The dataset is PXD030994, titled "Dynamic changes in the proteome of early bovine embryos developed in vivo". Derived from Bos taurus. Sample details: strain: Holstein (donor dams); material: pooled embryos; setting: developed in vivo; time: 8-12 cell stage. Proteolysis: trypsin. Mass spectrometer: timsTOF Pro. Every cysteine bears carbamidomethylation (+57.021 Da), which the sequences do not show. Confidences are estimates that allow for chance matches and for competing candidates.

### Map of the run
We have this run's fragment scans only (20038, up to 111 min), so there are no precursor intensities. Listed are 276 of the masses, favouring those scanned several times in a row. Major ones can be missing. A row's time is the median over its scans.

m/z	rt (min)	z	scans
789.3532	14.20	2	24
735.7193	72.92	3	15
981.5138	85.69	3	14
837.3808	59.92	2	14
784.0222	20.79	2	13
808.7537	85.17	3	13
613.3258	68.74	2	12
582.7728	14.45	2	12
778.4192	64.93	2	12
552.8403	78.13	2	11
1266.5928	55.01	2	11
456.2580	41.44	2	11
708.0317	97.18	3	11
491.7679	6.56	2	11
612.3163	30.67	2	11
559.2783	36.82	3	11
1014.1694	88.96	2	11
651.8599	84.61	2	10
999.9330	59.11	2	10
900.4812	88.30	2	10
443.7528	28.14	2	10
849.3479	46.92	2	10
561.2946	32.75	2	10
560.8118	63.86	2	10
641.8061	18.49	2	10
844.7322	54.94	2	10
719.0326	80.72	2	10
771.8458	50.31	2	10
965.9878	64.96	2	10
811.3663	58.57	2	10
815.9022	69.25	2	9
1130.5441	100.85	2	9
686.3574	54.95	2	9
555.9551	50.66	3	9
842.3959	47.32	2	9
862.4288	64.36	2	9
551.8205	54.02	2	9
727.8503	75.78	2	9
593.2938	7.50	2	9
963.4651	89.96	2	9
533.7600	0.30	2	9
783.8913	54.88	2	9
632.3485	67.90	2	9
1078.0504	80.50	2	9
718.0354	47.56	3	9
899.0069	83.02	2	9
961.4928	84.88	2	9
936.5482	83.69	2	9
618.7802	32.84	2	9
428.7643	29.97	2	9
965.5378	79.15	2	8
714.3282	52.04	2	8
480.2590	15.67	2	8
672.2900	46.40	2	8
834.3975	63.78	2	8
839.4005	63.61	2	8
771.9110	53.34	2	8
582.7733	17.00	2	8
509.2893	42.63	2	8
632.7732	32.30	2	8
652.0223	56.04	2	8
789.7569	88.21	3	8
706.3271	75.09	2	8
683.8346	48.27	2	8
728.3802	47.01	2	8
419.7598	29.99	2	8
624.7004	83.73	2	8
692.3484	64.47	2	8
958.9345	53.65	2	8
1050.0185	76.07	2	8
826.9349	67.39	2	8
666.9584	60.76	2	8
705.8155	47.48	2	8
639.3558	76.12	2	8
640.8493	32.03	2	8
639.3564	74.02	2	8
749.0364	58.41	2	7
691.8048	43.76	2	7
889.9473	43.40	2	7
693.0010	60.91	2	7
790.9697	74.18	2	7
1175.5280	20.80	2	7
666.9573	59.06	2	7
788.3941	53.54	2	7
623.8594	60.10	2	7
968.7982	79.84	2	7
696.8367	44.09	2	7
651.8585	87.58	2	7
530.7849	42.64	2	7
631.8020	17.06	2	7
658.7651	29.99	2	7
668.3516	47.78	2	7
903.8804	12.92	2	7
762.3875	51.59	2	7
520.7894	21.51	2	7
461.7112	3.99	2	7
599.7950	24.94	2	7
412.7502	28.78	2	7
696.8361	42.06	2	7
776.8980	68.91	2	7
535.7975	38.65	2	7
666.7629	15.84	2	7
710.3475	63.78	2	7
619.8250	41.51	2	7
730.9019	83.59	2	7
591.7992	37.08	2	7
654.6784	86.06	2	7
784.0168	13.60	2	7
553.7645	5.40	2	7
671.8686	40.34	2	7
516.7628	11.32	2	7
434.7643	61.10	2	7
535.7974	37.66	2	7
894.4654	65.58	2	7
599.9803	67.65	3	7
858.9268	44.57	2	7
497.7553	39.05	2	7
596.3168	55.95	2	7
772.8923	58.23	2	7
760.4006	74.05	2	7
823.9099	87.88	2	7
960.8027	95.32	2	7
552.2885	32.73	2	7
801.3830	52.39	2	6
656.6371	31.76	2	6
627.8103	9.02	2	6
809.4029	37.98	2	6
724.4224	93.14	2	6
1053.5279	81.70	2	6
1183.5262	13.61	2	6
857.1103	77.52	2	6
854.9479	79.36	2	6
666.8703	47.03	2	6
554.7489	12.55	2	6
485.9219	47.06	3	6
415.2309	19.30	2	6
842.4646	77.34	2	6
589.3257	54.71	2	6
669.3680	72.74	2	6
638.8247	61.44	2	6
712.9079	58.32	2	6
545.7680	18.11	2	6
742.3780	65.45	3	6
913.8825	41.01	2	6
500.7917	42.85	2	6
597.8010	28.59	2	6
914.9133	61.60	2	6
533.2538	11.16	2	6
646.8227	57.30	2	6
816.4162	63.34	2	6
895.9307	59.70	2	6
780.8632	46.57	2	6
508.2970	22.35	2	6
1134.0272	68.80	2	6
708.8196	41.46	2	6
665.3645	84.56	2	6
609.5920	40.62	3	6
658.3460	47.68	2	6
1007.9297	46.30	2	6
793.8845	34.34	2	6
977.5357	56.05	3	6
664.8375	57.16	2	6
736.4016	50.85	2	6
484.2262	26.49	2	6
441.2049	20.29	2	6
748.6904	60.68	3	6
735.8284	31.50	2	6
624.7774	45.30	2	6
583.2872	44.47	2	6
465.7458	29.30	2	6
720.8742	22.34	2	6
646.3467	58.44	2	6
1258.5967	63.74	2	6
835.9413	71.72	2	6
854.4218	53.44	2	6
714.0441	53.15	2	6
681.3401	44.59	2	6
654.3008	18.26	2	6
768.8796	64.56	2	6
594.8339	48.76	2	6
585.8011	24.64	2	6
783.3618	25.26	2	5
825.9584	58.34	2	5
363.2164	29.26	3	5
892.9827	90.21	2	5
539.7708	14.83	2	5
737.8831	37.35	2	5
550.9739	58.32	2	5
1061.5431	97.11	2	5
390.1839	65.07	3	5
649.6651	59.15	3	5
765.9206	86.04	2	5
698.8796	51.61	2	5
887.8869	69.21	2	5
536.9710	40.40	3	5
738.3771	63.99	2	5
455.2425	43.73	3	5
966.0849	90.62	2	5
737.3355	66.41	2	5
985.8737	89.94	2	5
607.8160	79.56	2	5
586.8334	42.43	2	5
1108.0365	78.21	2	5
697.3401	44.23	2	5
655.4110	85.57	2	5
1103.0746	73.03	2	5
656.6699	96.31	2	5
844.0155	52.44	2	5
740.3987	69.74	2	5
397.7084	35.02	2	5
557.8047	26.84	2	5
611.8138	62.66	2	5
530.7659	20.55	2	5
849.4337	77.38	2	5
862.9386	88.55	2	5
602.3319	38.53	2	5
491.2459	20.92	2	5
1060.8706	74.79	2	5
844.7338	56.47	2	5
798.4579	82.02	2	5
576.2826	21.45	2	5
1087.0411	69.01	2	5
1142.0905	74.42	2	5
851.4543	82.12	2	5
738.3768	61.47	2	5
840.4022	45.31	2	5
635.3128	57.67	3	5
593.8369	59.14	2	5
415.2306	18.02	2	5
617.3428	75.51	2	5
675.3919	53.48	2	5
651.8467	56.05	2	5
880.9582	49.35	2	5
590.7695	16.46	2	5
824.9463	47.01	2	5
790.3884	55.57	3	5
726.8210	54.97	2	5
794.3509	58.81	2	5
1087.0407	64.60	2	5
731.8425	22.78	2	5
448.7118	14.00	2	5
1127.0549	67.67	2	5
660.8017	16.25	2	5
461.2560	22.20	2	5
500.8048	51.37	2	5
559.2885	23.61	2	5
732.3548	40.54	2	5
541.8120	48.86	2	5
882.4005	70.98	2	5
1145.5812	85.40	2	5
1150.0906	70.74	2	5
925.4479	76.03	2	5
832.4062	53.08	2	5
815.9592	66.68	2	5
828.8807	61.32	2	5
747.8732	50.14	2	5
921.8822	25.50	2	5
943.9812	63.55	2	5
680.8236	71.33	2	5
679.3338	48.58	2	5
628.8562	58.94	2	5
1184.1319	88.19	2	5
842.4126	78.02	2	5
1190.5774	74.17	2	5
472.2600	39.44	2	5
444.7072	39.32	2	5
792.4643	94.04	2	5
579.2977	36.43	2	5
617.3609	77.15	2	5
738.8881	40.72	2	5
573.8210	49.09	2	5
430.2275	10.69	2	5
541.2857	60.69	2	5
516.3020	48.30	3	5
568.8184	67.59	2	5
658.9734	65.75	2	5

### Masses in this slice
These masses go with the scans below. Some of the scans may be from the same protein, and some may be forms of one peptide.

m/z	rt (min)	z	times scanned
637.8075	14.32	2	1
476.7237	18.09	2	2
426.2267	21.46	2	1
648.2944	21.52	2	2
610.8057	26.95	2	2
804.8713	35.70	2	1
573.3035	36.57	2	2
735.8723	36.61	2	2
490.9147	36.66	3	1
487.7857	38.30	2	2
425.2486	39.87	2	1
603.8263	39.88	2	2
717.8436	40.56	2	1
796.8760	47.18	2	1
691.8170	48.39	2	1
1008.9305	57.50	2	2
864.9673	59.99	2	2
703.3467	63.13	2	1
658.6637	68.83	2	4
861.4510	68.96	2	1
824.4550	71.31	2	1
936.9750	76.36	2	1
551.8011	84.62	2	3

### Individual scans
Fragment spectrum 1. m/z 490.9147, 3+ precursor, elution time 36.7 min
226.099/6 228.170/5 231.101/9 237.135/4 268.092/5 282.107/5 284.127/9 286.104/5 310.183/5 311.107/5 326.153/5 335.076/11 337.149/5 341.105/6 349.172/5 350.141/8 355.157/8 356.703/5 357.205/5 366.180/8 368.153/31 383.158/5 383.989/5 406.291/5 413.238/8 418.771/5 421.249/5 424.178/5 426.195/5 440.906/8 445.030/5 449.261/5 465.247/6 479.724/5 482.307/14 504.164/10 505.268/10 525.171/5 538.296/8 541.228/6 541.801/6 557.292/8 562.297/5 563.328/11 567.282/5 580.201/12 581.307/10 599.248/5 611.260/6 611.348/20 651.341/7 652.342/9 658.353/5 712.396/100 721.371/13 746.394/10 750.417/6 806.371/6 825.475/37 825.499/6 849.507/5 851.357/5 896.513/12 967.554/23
Ion assignments:
ion	m/z
y4	482.307
y5	611.348
y6	712.396
y6^2	356.703
y7	825.475
y7^2	413.238
y8	896.513
y9	967.554
y2-H2O	228.170
b3-H2O	286.104
internal-TEH	368.153
internal-EHVV	465.247
Putative IDs:
1. DSTEAAAITEHVVK (probable, 90%)
Source protein: Protein disulfide-isomerase A4 (PDIA4, Q29RV1)

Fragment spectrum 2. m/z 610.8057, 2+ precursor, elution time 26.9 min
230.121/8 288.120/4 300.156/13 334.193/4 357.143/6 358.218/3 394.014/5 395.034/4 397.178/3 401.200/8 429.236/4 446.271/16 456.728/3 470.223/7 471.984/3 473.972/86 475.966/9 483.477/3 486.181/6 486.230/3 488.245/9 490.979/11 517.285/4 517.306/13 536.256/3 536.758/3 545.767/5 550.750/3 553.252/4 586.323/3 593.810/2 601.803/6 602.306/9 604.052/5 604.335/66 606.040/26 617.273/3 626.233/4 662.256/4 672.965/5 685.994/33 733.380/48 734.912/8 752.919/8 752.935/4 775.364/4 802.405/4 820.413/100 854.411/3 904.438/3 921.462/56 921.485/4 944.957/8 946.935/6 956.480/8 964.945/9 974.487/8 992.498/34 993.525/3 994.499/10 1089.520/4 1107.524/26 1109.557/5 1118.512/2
Ion assignments:
ion	m/z
y4	446.271
y5	517.306
y6	604.335
y7	733.380
y8	820.413
y9	921.462
y10	992.498
y11	1107.524
b3	300.156
b4	401.200
b6	617.273
y6-H2O	586.323
y8-H2O	802.405
y9-NH3	904.438
y10-H2O	974.487
y11-H2O	1089.520
b5-H2O	470.223
parent-H2O^2	601.803
internal-DAT	288.120
Putative IDs:
1. IDATSESALASR (secure, 99%)
Source protein: Protein disulfide-isomerase A4 (PDIA4, Q29RV1)

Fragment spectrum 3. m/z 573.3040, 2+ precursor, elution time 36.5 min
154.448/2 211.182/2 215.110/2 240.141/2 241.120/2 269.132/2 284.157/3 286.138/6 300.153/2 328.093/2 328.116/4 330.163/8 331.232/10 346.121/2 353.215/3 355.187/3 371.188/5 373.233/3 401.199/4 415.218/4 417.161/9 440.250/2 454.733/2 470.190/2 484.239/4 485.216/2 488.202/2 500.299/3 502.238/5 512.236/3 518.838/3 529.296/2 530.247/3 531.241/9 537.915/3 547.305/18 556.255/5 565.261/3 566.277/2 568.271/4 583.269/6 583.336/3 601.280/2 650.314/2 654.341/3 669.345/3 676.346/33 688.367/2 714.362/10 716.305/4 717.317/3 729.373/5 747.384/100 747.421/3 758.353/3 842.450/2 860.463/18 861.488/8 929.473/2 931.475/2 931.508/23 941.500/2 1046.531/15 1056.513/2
Ion assignments:
ion	m/z
y3	331.232
y5	547.305
y6	676.346
y7	747.384
y8	860.463
y9	931.508
y10	1046.531
b3	286.138
y5-H2O	529.296
y6-NH3^2	330.163
y7-H2O	729.373
y8-H2O	842.450
internal-DAI	300.153
internal-ETD	346.121
internal-DAIA	371.188
internal-TDLA	401.199
internal-IAET	415.218
internal-AETD	417.161
Putative IDs:
1. VDAIAETDLAK (secure, 99%)
Source protein: Protein disulfide-isomerase A4 (PDIA4, Q29RV1)

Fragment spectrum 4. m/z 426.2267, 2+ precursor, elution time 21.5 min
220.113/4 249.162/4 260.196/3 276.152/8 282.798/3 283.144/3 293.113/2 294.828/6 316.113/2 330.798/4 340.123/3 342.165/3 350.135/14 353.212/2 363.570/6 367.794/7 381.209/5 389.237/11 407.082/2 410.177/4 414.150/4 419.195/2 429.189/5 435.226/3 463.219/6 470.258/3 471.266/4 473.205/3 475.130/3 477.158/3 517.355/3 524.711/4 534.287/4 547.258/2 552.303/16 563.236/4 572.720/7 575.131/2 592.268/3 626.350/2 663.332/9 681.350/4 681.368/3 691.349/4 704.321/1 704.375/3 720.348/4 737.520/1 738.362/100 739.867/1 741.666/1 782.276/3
Ion assignments:
ion	m/z
y2	276.152
y3	389.237
y4	552.303
y5	681.350
y6	738.362
b4	463.219
y4-H2O	534.287
y5-H2O	663.332
y6-H2O	720.348
a4	435.226
internal-EY	293.113
internal-GEY	350.135
Putative IDs:
1. IGEYLEK (secure, 99%)
Source protein: Cullin-associated NEDD8-dissociated protein 1 (CAND1, A7MBJ5)

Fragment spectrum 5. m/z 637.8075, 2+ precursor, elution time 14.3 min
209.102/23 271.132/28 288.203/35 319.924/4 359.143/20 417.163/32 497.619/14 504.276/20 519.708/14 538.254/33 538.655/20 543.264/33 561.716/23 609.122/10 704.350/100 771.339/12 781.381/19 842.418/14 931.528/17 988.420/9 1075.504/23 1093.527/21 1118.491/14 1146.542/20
Ion assignments:
ion	m/z
y2	288.203
y4	504.276
y6	704.350
y9	1075.504
y9^2	538.254
y10	1146.542
b8	771.339
internal-AH	209.102
Putative IDs:
1. GAAYAHAEESIR (probable, 90%)
Source protein: 2-hydroxyacyl-CoA lyase 1 (HACL1, F1MVP8)

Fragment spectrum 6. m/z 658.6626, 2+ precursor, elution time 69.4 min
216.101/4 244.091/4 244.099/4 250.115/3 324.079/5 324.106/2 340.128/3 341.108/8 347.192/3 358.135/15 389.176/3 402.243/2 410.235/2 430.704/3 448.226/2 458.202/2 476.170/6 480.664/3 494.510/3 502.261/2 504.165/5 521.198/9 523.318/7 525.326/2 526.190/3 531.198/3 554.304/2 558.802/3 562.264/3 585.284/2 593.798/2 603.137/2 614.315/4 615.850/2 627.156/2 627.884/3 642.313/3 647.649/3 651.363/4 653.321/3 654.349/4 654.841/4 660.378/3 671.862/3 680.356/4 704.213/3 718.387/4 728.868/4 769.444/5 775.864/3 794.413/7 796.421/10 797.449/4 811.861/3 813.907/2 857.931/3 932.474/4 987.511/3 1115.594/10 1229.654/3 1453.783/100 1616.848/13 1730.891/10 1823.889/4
Ion assignments: no ion series assigned
Putative IDs: no confident match

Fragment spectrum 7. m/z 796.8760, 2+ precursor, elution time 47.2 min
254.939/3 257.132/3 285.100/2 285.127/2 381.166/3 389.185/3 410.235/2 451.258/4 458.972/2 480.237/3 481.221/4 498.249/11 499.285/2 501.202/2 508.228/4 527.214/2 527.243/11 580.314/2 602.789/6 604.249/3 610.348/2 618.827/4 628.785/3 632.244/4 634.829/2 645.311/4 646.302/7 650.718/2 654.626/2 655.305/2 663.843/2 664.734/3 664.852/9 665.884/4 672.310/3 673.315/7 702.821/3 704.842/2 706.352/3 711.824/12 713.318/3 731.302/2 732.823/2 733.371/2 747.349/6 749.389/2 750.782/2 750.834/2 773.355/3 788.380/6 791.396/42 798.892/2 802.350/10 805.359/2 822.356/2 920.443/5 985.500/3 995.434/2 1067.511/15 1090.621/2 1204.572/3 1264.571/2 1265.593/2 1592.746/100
Ion assignments:
ion	m/z
y3	451.258
y4	580.314
y6	791.396
y7	920.443
y8	1067.511
y9	1204.572
y9^2	602.789
y10^2	646.302
y11^2	711.824
y12^2	747.349
b4	389.185
b6	673.315
b7	802.350
y11-H2O^2	702.821
b5-H2O	508.228
b6-H2O	655.305
b9-H2O	995.434
a6	645.311
parent	1592.746
Putative IDs:
1. VAMSHFEPNEYIR (secure, 99%)
Source protein: Aconitate hydratase, mitochondrial (ACO2, P20004)

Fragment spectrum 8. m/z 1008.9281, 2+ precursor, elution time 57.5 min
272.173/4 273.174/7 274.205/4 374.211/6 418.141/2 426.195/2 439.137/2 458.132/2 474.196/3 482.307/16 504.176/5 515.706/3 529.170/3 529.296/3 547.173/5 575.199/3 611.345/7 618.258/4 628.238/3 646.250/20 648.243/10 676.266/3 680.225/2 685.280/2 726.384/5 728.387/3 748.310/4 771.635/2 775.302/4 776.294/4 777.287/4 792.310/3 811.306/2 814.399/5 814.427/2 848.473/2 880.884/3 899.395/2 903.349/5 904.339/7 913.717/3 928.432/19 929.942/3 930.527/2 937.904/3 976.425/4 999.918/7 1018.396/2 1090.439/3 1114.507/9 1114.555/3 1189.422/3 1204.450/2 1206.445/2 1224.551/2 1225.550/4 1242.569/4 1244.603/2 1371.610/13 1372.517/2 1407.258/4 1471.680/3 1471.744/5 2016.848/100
Ion assignments:
ion	m/z
y2	272.173
y4	482.307
y5	611.345
y6	726.384
y8	928.432
y9	1114.507
y10	1242.569
y11	1371.610
y15^2	937.904
b4	418.141
b5	547.173
b6	646.250
b7	775.302
b8	903.349
b10	1204.450
y10-H2O	1224.551
y10-NH3	1225.550
b5-H2O	529.170
b6-H2O	628.238
parent-H2O^2	999.918
parent	2016.848
internal-DCEV	504.176
Putative IDs:
1. AADCEVEQWDSDEPIPR (secure, 99%)
Source protein: Glyoxylate reductase/hydroxypyruvate reductase (GRHPR, F1MB84)

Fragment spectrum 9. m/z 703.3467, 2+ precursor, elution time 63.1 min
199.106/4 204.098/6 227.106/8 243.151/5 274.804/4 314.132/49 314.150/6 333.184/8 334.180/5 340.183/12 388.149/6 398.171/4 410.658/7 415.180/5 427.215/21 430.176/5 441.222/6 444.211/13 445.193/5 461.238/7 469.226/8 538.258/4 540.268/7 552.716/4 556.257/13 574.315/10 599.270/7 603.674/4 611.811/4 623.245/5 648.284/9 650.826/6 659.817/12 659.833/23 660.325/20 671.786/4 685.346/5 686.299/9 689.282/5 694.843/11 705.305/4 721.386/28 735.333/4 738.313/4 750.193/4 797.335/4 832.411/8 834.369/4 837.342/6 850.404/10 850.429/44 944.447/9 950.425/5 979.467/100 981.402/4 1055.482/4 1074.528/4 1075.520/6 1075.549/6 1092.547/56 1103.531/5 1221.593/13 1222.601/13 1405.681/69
Ion assignments:
ion	m/z
y4	461.238
y5	574.315
y6	721.386
y7	850.429
y8	979.467
y9	1092.547
y10	1221.593
y11^2	659.833
b3	314.132
b4	427.215
b5	556.257
y4-NH3	444.211
y7-H2O	832.411
y9-H2O	1074.528
y9-NH3	1075.520
y11-H2O^2	650.826
b5-H2O	538.258
b9-H2O	1055.482
parent	1405.681
internal-PEI	340.183
internal-PEIE	469.226
y10 M+1	1222.601
Putative IDs:
1. SPEIEEFLQGEK (secure, 99%)
Source protein: ADAM like decysin 1 (ADAMDEC1, A0AAA9SJC3)

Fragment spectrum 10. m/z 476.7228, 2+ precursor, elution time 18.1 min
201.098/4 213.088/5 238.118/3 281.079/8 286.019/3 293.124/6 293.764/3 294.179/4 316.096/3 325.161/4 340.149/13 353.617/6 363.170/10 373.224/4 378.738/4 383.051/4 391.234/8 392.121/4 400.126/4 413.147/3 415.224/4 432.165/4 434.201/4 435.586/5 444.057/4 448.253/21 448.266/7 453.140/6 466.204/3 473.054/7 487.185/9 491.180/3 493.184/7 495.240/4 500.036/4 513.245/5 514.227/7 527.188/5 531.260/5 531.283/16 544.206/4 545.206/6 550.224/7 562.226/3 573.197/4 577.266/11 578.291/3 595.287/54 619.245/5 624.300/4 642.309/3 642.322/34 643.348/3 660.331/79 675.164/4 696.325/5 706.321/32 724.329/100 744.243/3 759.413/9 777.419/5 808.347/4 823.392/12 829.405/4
Ion assignments:
ion	m/z
y2	294.179
y3	391.234
y4	448.253
y5	595.287
y6	724.329
y7	823.392
y3-H2O	373.224
y6-CH4SO	660.331
y6-H2O	706.321
b3-H2O	340.149
b4-H2O	487.185
b5-H2O	544.206
Putative IDs:
1. EVEM[Oxidation]GPFK (secure, 99%)
Source protein: Cullin-associated NEDD8-dissociated protein 1 (CAND1, A7MBJ5)

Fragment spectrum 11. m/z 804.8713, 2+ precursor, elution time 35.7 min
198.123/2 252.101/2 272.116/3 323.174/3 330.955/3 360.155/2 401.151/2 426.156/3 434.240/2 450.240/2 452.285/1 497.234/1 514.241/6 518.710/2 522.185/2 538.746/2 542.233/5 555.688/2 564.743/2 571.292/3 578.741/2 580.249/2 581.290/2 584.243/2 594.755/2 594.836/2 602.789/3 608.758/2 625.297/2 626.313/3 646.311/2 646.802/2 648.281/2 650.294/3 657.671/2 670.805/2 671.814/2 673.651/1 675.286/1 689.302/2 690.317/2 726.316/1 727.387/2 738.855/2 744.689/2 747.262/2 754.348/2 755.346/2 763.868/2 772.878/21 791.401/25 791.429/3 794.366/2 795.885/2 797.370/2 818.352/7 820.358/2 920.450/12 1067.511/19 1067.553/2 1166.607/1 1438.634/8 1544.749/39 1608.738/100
Against scan 7, the neutral mass is about 15.99 Da heavier. Shared peaks include scan 7's y6, y7, y8, y9^2 and y10^2. Shifted by that mass, divided by the ion's charge: scan 7's b6 to 689.302, b7 to 818.352, y12^2 to 755.346.
Ion assignments:
ion	m/z
y6	791.401
y7	920.450
y8	1067.511
y9^2	602.789
y10^2	646.311
y11	1438.634
y12^2	755.346
b5	542.233
b6	689.302
b7	818.352
y3-NH3	434.240
b7-CH4SO	754.348
a5	514.241
parent-CH4SO^2	772.878
parent-H2O^2	795.885
parent	1608.738
Putative IDs:
1. VAM[Oxidation]SHFEPNEYIR (secure, 99%)
Source protein: Aconitate hydratase, mitochondrial (ACO2, P20004)

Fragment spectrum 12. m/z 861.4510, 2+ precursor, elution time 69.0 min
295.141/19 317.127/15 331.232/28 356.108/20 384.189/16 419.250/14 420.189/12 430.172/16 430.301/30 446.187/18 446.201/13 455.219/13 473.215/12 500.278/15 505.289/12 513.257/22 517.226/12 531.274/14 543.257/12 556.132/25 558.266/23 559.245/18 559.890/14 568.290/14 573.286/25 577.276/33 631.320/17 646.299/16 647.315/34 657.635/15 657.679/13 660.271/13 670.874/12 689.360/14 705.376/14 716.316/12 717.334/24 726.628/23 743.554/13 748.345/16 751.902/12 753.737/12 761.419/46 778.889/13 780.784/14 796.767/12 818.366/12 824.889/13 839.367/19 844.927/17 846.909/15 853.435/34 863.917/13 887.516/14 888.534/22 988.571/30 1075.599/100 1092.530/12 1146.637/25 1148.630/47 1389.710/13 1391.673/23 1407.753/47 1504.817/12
Ion assignments:
ion	m/z
y3	331.232
y4	430.301
y8	887.516
y9	988.571
y10	1075.599
y11	1146.637
y14	1407.753
b7	647.315
b14	1391.673
y14-H2O	1389.710
y15-H2O^2	751.902
b6-H2O	558.266
b6-NH3	559.245
b8-NH3	717.334
b9-NH3	818.366
internal-TQDT	446.187
Putative IDs:
1. NSLGGFASTQDTIVALK (probable, 90%)
Source protein: CD109 antigen (CD109, A0A3Q1M6A2)

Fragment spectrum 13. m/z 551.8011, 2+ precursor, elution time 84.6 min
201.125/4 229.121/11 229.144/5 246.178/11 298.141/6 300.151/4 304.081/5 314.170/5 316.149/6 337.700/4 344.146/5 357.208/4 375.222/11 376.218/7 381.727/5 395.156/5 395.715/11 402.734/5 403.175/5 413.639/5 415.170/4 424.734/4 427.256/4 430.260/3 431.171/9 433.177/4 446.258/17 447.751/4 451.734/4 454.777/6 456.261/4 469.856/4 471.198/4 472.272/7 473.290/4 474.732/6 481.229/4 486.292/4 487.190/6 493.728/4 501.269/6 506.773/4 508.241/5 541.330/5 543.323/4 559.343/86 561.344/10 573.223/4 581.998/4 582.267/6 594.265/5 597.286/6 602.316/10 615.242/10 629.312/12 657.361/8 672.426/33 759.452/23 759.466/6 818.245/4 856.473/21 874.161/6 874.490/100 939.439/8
Ion assignments:
ion	m/z
y2	246.178
y3	375.222
y4	446.258
y5	559.343
y6	672.426
y7	759.466
y8	874.490
b2	229.121
b3	344.146
b4	431.171
y3-H2O	357.208
y5-H2O	541.330
y8-H2O	856.473
a2	201.125
a3	316.149
internal-IAE	314.170
internal-IIAE	427.256
Putative IDs:
1. DLDSIIAEVK (secure, 99%)
Source protein: Keratin, type II cytoskeletal 1 (KRT1, P04264, Homo sapiens) (or a close relative), a common contaminant

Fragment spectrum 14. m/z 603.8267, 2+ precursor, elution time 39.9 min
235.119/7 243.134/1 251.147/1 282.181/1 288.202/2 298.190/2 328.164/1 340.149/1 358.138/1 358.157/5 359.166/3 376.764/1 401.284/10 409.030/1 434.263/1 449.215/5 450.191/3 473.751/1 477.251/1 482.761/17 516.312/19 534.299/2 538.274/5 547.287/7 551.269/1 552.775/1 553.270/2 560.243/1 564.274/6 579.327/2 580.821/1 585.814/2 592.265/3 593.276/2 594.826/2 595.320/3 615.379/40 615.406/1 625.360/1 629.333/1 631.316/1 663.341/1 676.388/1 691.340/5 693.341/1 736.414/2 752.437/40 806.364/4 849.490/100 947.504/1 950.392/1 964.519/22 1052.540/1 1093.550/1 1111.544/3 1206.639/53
Ion assignments:
ion	m/z
y2	288.202
y3	401.284
y4	516.312
y5	615.379
y6	752.437
y7	849.490
y8	964.519
y8^2	482.761
y9	1093.550
y9^2	547.287
b2	243.134
b3	358.157
b5	592.265
b6	691.340
b7	806.364
y8-NH3	947.504
y8-H2O^2	473.751
y9-H2O^2	538.274
b3-H2O	340.149
a5	564.274
a6	663.341
parent-H2O^2	594.826
parent-NH3^2	595.320
parent	1206.639
internal-PH	235.119
internal-DPHV	449.215
Putative IDs:
1. LEDPHVDIIR (secure, 99%)
Source protein: TMEM43 protein (TMEM43, A6QQR5)

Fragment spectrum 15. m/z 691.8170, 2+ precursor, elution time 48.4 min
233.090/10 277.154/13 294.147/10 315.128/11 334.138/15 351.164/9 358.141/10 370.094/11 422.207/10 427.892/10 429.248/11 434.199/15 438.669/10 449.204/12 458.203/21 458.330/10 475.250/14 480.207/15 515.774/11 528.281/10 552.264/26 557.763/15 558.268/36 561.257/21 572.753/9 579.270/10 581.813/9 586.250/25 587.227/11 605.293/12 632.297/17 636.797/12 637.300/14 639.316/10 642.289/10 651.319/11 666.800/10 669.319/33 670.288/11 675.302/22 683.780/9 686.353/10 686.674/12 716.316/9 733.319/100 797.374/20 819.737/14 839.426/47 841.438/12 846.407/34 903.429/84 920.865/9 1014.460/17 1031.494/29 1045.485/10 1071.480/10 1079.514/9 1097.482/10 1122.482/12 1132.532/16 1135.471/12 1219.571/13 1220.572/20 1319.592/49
Ion assignments:
ion	m/z
y2	294.147
y4	586.250
y5	733.319
y6	846.407
y7	903.429
y8	1031.494
y9	1132.532
y10	1219.571
b4	480.207
b7	797.374
y5-CH4SO	669.319
y7-CH4SO	839.426
y8-NH3	1014.460
y9-H2O^2	557.763
y9-NH3^2	558.268
b2-H2O	233.090
b3-H2O	334.138
b6-H2O	632.297
b9-H2O	1071.480
Putative IDs:
1. YSTQGLFEYM[Oxidation]K (secure, 99%)
Source protein: Tubulin-specific chaperone D (TBCD, Q28205)

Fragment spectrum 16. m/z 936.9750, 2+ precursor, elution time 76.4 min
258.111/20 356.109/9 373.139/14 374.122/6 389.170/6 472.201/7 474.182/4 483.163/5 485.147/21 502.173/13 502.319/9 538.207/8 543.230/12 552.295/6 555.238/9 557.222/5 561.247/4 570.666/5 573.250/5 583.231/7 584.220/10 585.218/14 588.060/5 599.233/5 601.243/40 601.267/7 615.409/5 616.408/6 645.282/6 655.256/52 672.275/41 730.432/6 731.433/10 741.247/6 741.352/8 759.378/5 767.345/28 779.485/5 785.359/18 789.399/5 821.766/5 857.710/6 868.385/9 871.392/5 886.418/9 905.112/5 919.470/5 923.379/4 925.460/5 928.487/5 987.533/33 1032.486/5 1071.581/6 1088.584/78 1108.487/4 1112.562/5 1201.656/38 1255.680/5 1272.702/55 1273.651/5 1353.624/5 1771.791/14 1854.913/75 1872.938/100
Ion assignments:
ion	m/z
y4	502.319
y5	615.409
y6	730.432
y8	987.533
y9	1088.584
y10	1201.656
y11	1272.702
b2	258.111
b3	373.139
b4	502.173
b5	601.243
b6	672.275
b7	785.359
b8	886.418
y11-NH3	1255.680
b3-NH3	356.109
b4-NH3	485.147
b5-H2O	583.231
b5-NH3	584.220
b6-NH3	655.256
b7-H2O	767.345
b12-H2O	1353.624
a4	474.182
a5	573.250
parent	1872.938
Putative IDs:
1. QEDEVAITEQDLELIK (secure, 99%)
Source protein: Syntaxin-12 (STX12, A7MAZ2)

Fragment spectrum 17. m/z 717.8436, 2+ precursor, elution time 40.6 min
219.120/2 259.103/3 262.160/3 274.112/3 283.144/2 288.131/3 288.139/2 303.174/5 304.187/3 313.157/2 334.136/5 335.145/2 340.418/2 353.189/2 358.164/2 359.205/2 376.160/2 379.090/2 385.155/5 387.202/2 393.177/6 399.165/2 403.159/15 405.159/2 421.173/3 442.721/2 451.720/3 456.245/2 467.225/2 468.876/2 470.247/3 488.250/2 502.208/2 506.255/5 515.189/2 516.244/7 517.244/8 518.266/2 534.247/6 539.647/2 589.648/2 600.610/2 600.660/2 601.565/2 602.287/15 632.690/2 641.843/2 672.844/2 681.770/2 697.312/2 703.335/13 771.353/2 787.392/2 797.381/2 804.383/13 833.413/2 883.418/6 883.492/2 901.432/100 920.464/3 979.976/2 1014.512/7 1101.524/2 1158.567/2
Ion assignments:
ion	m/z
y2	303.174
y5	602.287
y6	703.335
y7	804.383
y8	901.432
y9	1014.512
y11	1158.567
b3	334.136
b4	421.173
b5	534.247
b8	833.413
y8-H2O	883.418
b2-H2O	259.103
b4-H2O	403.159
b5-H2O	516.244
a4	393.177
a5	506.255
Putative IDs:
1. EFGSLPTTPSDQR (secure, 99%)
Source protein: Syntaxin-7 (STX7, Q3ZBT5)

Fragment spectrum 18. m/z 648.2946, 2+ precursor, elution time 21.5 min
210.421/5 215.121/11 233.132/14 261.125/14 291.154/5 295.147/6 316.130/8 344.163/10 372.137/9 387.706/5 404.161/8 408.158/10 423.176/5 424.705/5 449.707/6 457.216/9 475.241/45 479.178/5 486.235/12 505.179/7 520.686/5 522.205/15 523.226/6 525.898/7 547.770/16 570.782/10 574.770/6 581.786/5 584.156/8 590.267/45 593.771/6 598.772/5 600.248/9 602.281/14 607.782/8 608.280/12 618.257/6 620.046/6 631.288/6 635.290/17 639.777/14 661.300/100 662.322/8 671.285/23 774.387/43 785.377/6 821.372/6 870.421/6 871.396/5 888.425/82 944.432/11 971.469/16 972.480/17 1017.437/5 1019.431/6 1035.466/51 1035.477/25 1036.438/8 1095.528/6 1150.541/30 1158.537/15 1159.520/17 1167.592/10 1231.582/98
Ion assignments:
ion	m/z
y3	475.241
y4	590.267
y5	661.300
y6	774.387
y6^2	387.706
y7	888.425
y8	1035.466
y9^2	574.770
b2	261.125
b3	408.158
b4	522.205
b5	635.290
y2-NH3	295.147
y7-H2O	870.421
y7-NH3	871.396
y8-CH4SO	971.469
y8-H2O	1017.437
b3-CH4SO	344.163
b4-NH3	505.179
b5-NH3	618.257
a2	233.132
parent-NH3^2	639.777
y8-CH4SO M+1	972.480
Putative IDs:
1. M[Oxidation]IM[Oxidation]NLADYHR (secure, 99%)
Source protein: KH domain containing 3 like, subcortical maternal complex member (KHDC3L, E1BPE9)

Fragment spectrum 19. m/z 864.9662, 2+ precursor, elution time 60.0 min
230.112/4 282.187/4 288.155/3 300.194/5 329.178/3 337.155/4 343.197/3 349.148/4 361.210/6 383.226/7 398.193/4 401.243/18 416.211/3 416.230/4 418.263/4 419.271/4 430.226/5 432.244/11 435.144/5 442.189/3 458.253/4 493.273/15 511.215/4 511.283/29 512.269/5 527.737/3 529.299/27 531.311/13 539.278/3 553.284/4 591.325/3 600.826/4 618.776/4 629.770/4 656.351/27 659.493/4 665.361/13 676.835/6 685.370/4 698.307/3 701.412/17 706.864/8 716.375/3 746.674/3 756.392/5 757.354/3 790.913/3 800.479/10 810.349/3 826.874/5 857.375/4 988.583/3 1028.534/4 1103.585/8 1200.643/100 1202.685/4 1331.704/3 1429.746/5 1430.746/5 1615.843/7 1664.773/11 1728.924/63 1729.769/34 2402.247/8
Ion assignments:
ion	m/z
y3	361.210
y4	432.244
y5	531.311
y7	701.412
y8	800.479
y10	988.583
y11	1103.585
y12	1200.643
y12^2	600.826
y14	1429.746
y16	1615.843
b3	300.194
b4	401.243
b5	529.299
b10	1028.534
y3-H2O	343.197
y13-NH3^2	656.351
y14-NH3^2	706.864
y15-NH3^2	756.392
b4-H2O	383.226
b5-H2O	511.283
b5-NH3	512.269
parent	1728.924
internal-TQ	230.112
internal-SVT	288.155
internal-SVTQ	416.211
internal-TQPD	442.189
y14 M+1	1430.746
Putative IDs:
1. ISVTQPDSTVGIVAVDK (secure, 99%)
Source protein: CD109 antigen (CD109, A0A3Q1M6A2)

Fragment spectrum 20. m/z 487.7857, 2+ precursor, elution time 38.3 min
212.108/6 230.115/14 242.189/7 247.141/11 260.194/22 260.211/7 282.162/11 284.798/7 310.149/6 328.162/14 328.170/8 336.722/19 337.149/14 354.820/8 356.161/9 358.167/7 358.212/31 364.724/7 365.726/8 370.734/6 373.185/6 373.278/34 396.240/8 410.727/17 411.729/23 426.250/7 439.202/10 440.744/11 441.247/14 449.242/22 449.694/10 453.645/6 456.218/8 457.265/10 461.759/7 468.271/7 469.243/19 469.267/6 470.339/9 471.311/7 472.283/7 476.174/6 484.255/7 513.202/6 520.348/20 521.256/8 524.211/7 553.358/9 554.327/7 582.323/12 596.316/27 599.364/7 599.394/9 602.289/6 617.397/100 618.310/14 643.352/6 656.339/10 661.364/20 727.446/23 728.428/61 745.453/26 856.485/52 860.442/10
Ion assignments:
ion	m/z
y2	260.194
y3	373.278
y4	520.348
y5	617.397
y6	745.453
b2	230.115
b3	358.167
b5	602.289
y6-NH3	728.428
y6-NH3^2	364.724
y7-NH3	856.485
internal-PFL	358.212
internal-QPF	373.185
Putative IDs:
1. TQQPFLLK (secure, 99%)
Source protein: Tubulin-specific chaperone E (TBCE, Q32KS0)

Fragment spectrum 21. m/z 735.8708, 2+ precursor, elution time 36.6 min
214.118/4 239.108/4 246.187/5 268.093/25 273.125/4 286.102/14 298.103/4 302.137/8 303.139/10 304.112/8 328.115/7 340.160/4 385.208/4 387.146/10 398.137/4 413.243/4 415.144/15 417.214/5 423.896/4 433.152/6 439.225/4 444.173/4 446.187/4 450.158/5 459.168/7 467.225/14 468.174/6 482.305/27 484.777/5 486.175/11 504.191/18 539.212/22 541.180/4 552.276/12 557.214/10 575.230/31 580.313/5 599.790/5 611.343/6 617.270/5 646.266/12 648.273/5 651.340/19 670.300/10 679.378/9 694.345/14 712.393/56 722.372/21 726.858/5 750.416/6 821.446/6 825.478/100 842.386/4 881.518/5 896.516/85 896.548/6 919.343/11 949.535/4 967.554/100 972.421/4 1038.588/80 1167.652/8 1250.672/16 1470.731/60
The same neutral mass as scan 1, at another charge and at about the same time. Shared peaks include scan 1's y4, y5, y6, y7, y7^2, y8 and y9.
Ion assignments:
ion	m/z
y4	482.305
y5	611.343
y6	712.393
y7	825.478
y7^2	413.243
y8	896.516
y9	967.554
y10	1038.588
b3	304.112
b4	433.152
b5	504.191
b6	575.230
b7	646.266
y9-H2O	949.535
y12-H2O	1250.672
b3-H2O	286.102
b4-H2O	415.144
b5-H2O	486.175
b6-H2O	557.214
b9-H2O	842.386
parent-H2O^2	726.858
parent	1470.731
internal-AAA	214.118
internal-TEHV	467.225
Putative IDs:
1. DSTEAAAITEHVVK (secure, 99%)
Source protein: Protein disulfide-isomerase A4 (PDIA4, Q29RV1)

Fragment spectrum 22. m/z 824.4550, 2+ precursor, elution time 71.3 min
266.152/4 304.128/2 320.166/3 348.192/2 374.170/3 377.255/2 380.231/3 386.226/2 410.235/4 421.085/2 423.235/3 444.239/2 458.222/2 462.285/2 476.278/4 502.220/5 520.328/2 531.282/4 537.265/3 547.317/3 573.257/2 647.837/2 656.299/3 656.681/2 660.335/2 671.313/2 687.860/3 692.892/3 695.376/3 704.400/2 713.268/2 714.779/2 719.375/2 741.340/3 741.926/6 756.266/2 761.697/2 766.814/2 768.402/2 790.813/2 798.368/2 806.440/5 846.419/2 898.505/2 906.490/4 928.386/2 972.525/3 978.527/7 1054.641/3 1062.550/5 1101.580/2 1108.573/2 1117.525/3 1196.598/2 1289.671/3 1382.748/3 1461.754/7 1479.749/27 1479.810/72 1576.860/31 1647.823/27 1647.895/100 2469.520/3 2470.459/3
Ion assignments:
ion	m/z
y4	531.282
y5	660.335
y9	1101.580
y12	1382.748
y13	1479.810
y14	1576.860
b3	266.152
b5	476.278
b6	547.317
parent	1647.895
internal-PIAQ	410.235
Putative IDs:
1. APPPIAQSLLEQEVR (secure, 99%)
Source protein: MISP family member 3 (MISP3, F1N705)

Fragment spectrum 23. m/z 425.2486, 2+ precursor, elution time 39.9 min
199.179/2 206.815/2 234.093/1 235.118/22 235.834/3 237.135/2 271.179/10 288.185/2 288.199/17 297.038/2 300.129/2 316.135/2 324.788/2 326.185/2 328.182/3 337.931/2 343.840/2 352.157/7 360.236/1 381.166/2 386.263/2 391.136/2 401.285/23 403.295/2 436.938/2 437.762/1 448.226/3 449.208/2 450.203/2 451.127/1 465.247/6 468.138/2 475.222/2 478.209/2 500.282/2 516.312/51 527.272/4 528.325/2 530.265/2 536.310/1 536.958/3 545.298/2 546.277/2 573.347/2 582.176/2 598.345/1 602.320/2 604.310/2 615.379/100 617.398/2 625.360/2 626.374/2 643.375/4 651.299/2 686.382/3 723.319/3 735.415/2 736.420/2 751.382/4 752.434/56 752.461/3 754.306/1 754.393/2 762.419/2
Relative to scan 14, the neutral mass is about 357.16 Da lighter. Recurring here: that scan's y2, y3, y4, y5 and y6. Shifted by that mass: scan 14's b7 to 449.208 (b4 here).
Ion assignments:
ion	m/z
y2	288.199
y3	401.285
y4	516.312
y5	615.379
y6	752.434
b2	235.118
b4	449.208
y2-NH3	271.179
y5-NH3	598.345
y6-NH3	735.415
internal-HV	237.135
internal-VDI	328.182
internal-HVD	352.157
Putative IDs:
1. PHVDIIR (secure, 98%)
Source protein: TMEM43 protein (TMEM43, A6QQR5)

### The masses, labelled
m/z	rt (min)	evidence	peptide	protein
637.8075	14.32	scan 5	GAAYAHAEESIR	HACL1
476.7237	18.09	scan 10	EVEM[Oxidation]GPFK	CAND1
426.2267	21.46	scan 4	IGEYLEK	CAND1
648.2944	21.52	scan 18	M[Oxidation]IM[Oxidation]NLADYHR	KHDC3L
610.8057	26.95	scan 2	IDATSESALASR	PDIA4
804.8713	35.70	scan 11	VAM[Oxidation]SHFEPNEYIR	ACO2
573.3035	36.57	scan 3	VDAIAETDLAK	PDIA4
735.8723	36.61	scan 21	DSTEAAAITEHVVK	PDIA4
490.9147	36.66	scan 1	DSTEAAAITEHVVK	PDIA4
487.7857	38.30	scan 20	TQQPFLLK	TBCE
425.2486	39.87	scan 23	PHVDIIR	TMEM43
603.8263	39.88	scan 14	LEDPHVDIIR	TMEM43
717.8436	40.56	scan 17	EFGSLPTTPSDQR	STX7
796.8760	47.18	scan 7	VAMSHFEPNEYIR	ACO2
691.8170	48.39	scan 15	YSTQGLFEYM[Oxidation]K	TBCD
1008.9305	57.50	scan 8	AADCEVEQWDSDEPIPR	GRHPR
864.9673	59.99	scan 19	ISVTQPDSTVGIVAVDK	CD109
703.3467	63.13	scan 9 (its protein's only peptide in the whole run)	SPEIEEFLQGEK	ADAMDEC1 (rests on one peptide)
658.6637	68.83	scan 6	not assigned	-
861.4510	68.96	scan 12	NSLGGFASTQDTIVALK	CD109
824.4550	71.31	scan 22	APPPIAQSLLEQEVR	MISP3
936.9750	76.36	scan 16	QEDEVAITEQDLELIK	STX12
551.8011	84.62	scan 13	DLDSIIAEVK	KRT1 of Homo sapiens (or a close relative), a contaminant

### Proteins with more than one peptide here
- Scans 1, 2, 3 and 21: 3 peptides of Protein disulfide-isomerase A4 (PDIA4, Q29RV1). These scans cover residues 119-130, 234-244 and 377-390 of its 643 residues.
- Scans 4 and 10: 2 peptides of Cullin-associated NEDD8-dissociated protein 1 (CAND1, A7MBJ5). These scans cover residues 249-255 and 1065-1072 of its 1230 residues.
- Scans 12 and 19: 2 peptides of CD109 antigen (CD109, A0A3Q1M6A2). These scans cover residues 578-594 and 1173-1189 of its 1445 residues.
- Scans 14 and 23: 2 peptides of TMEM43 protein (TMEM43, A6QQR5). These scans cover residues 211-220 of its 400 residues.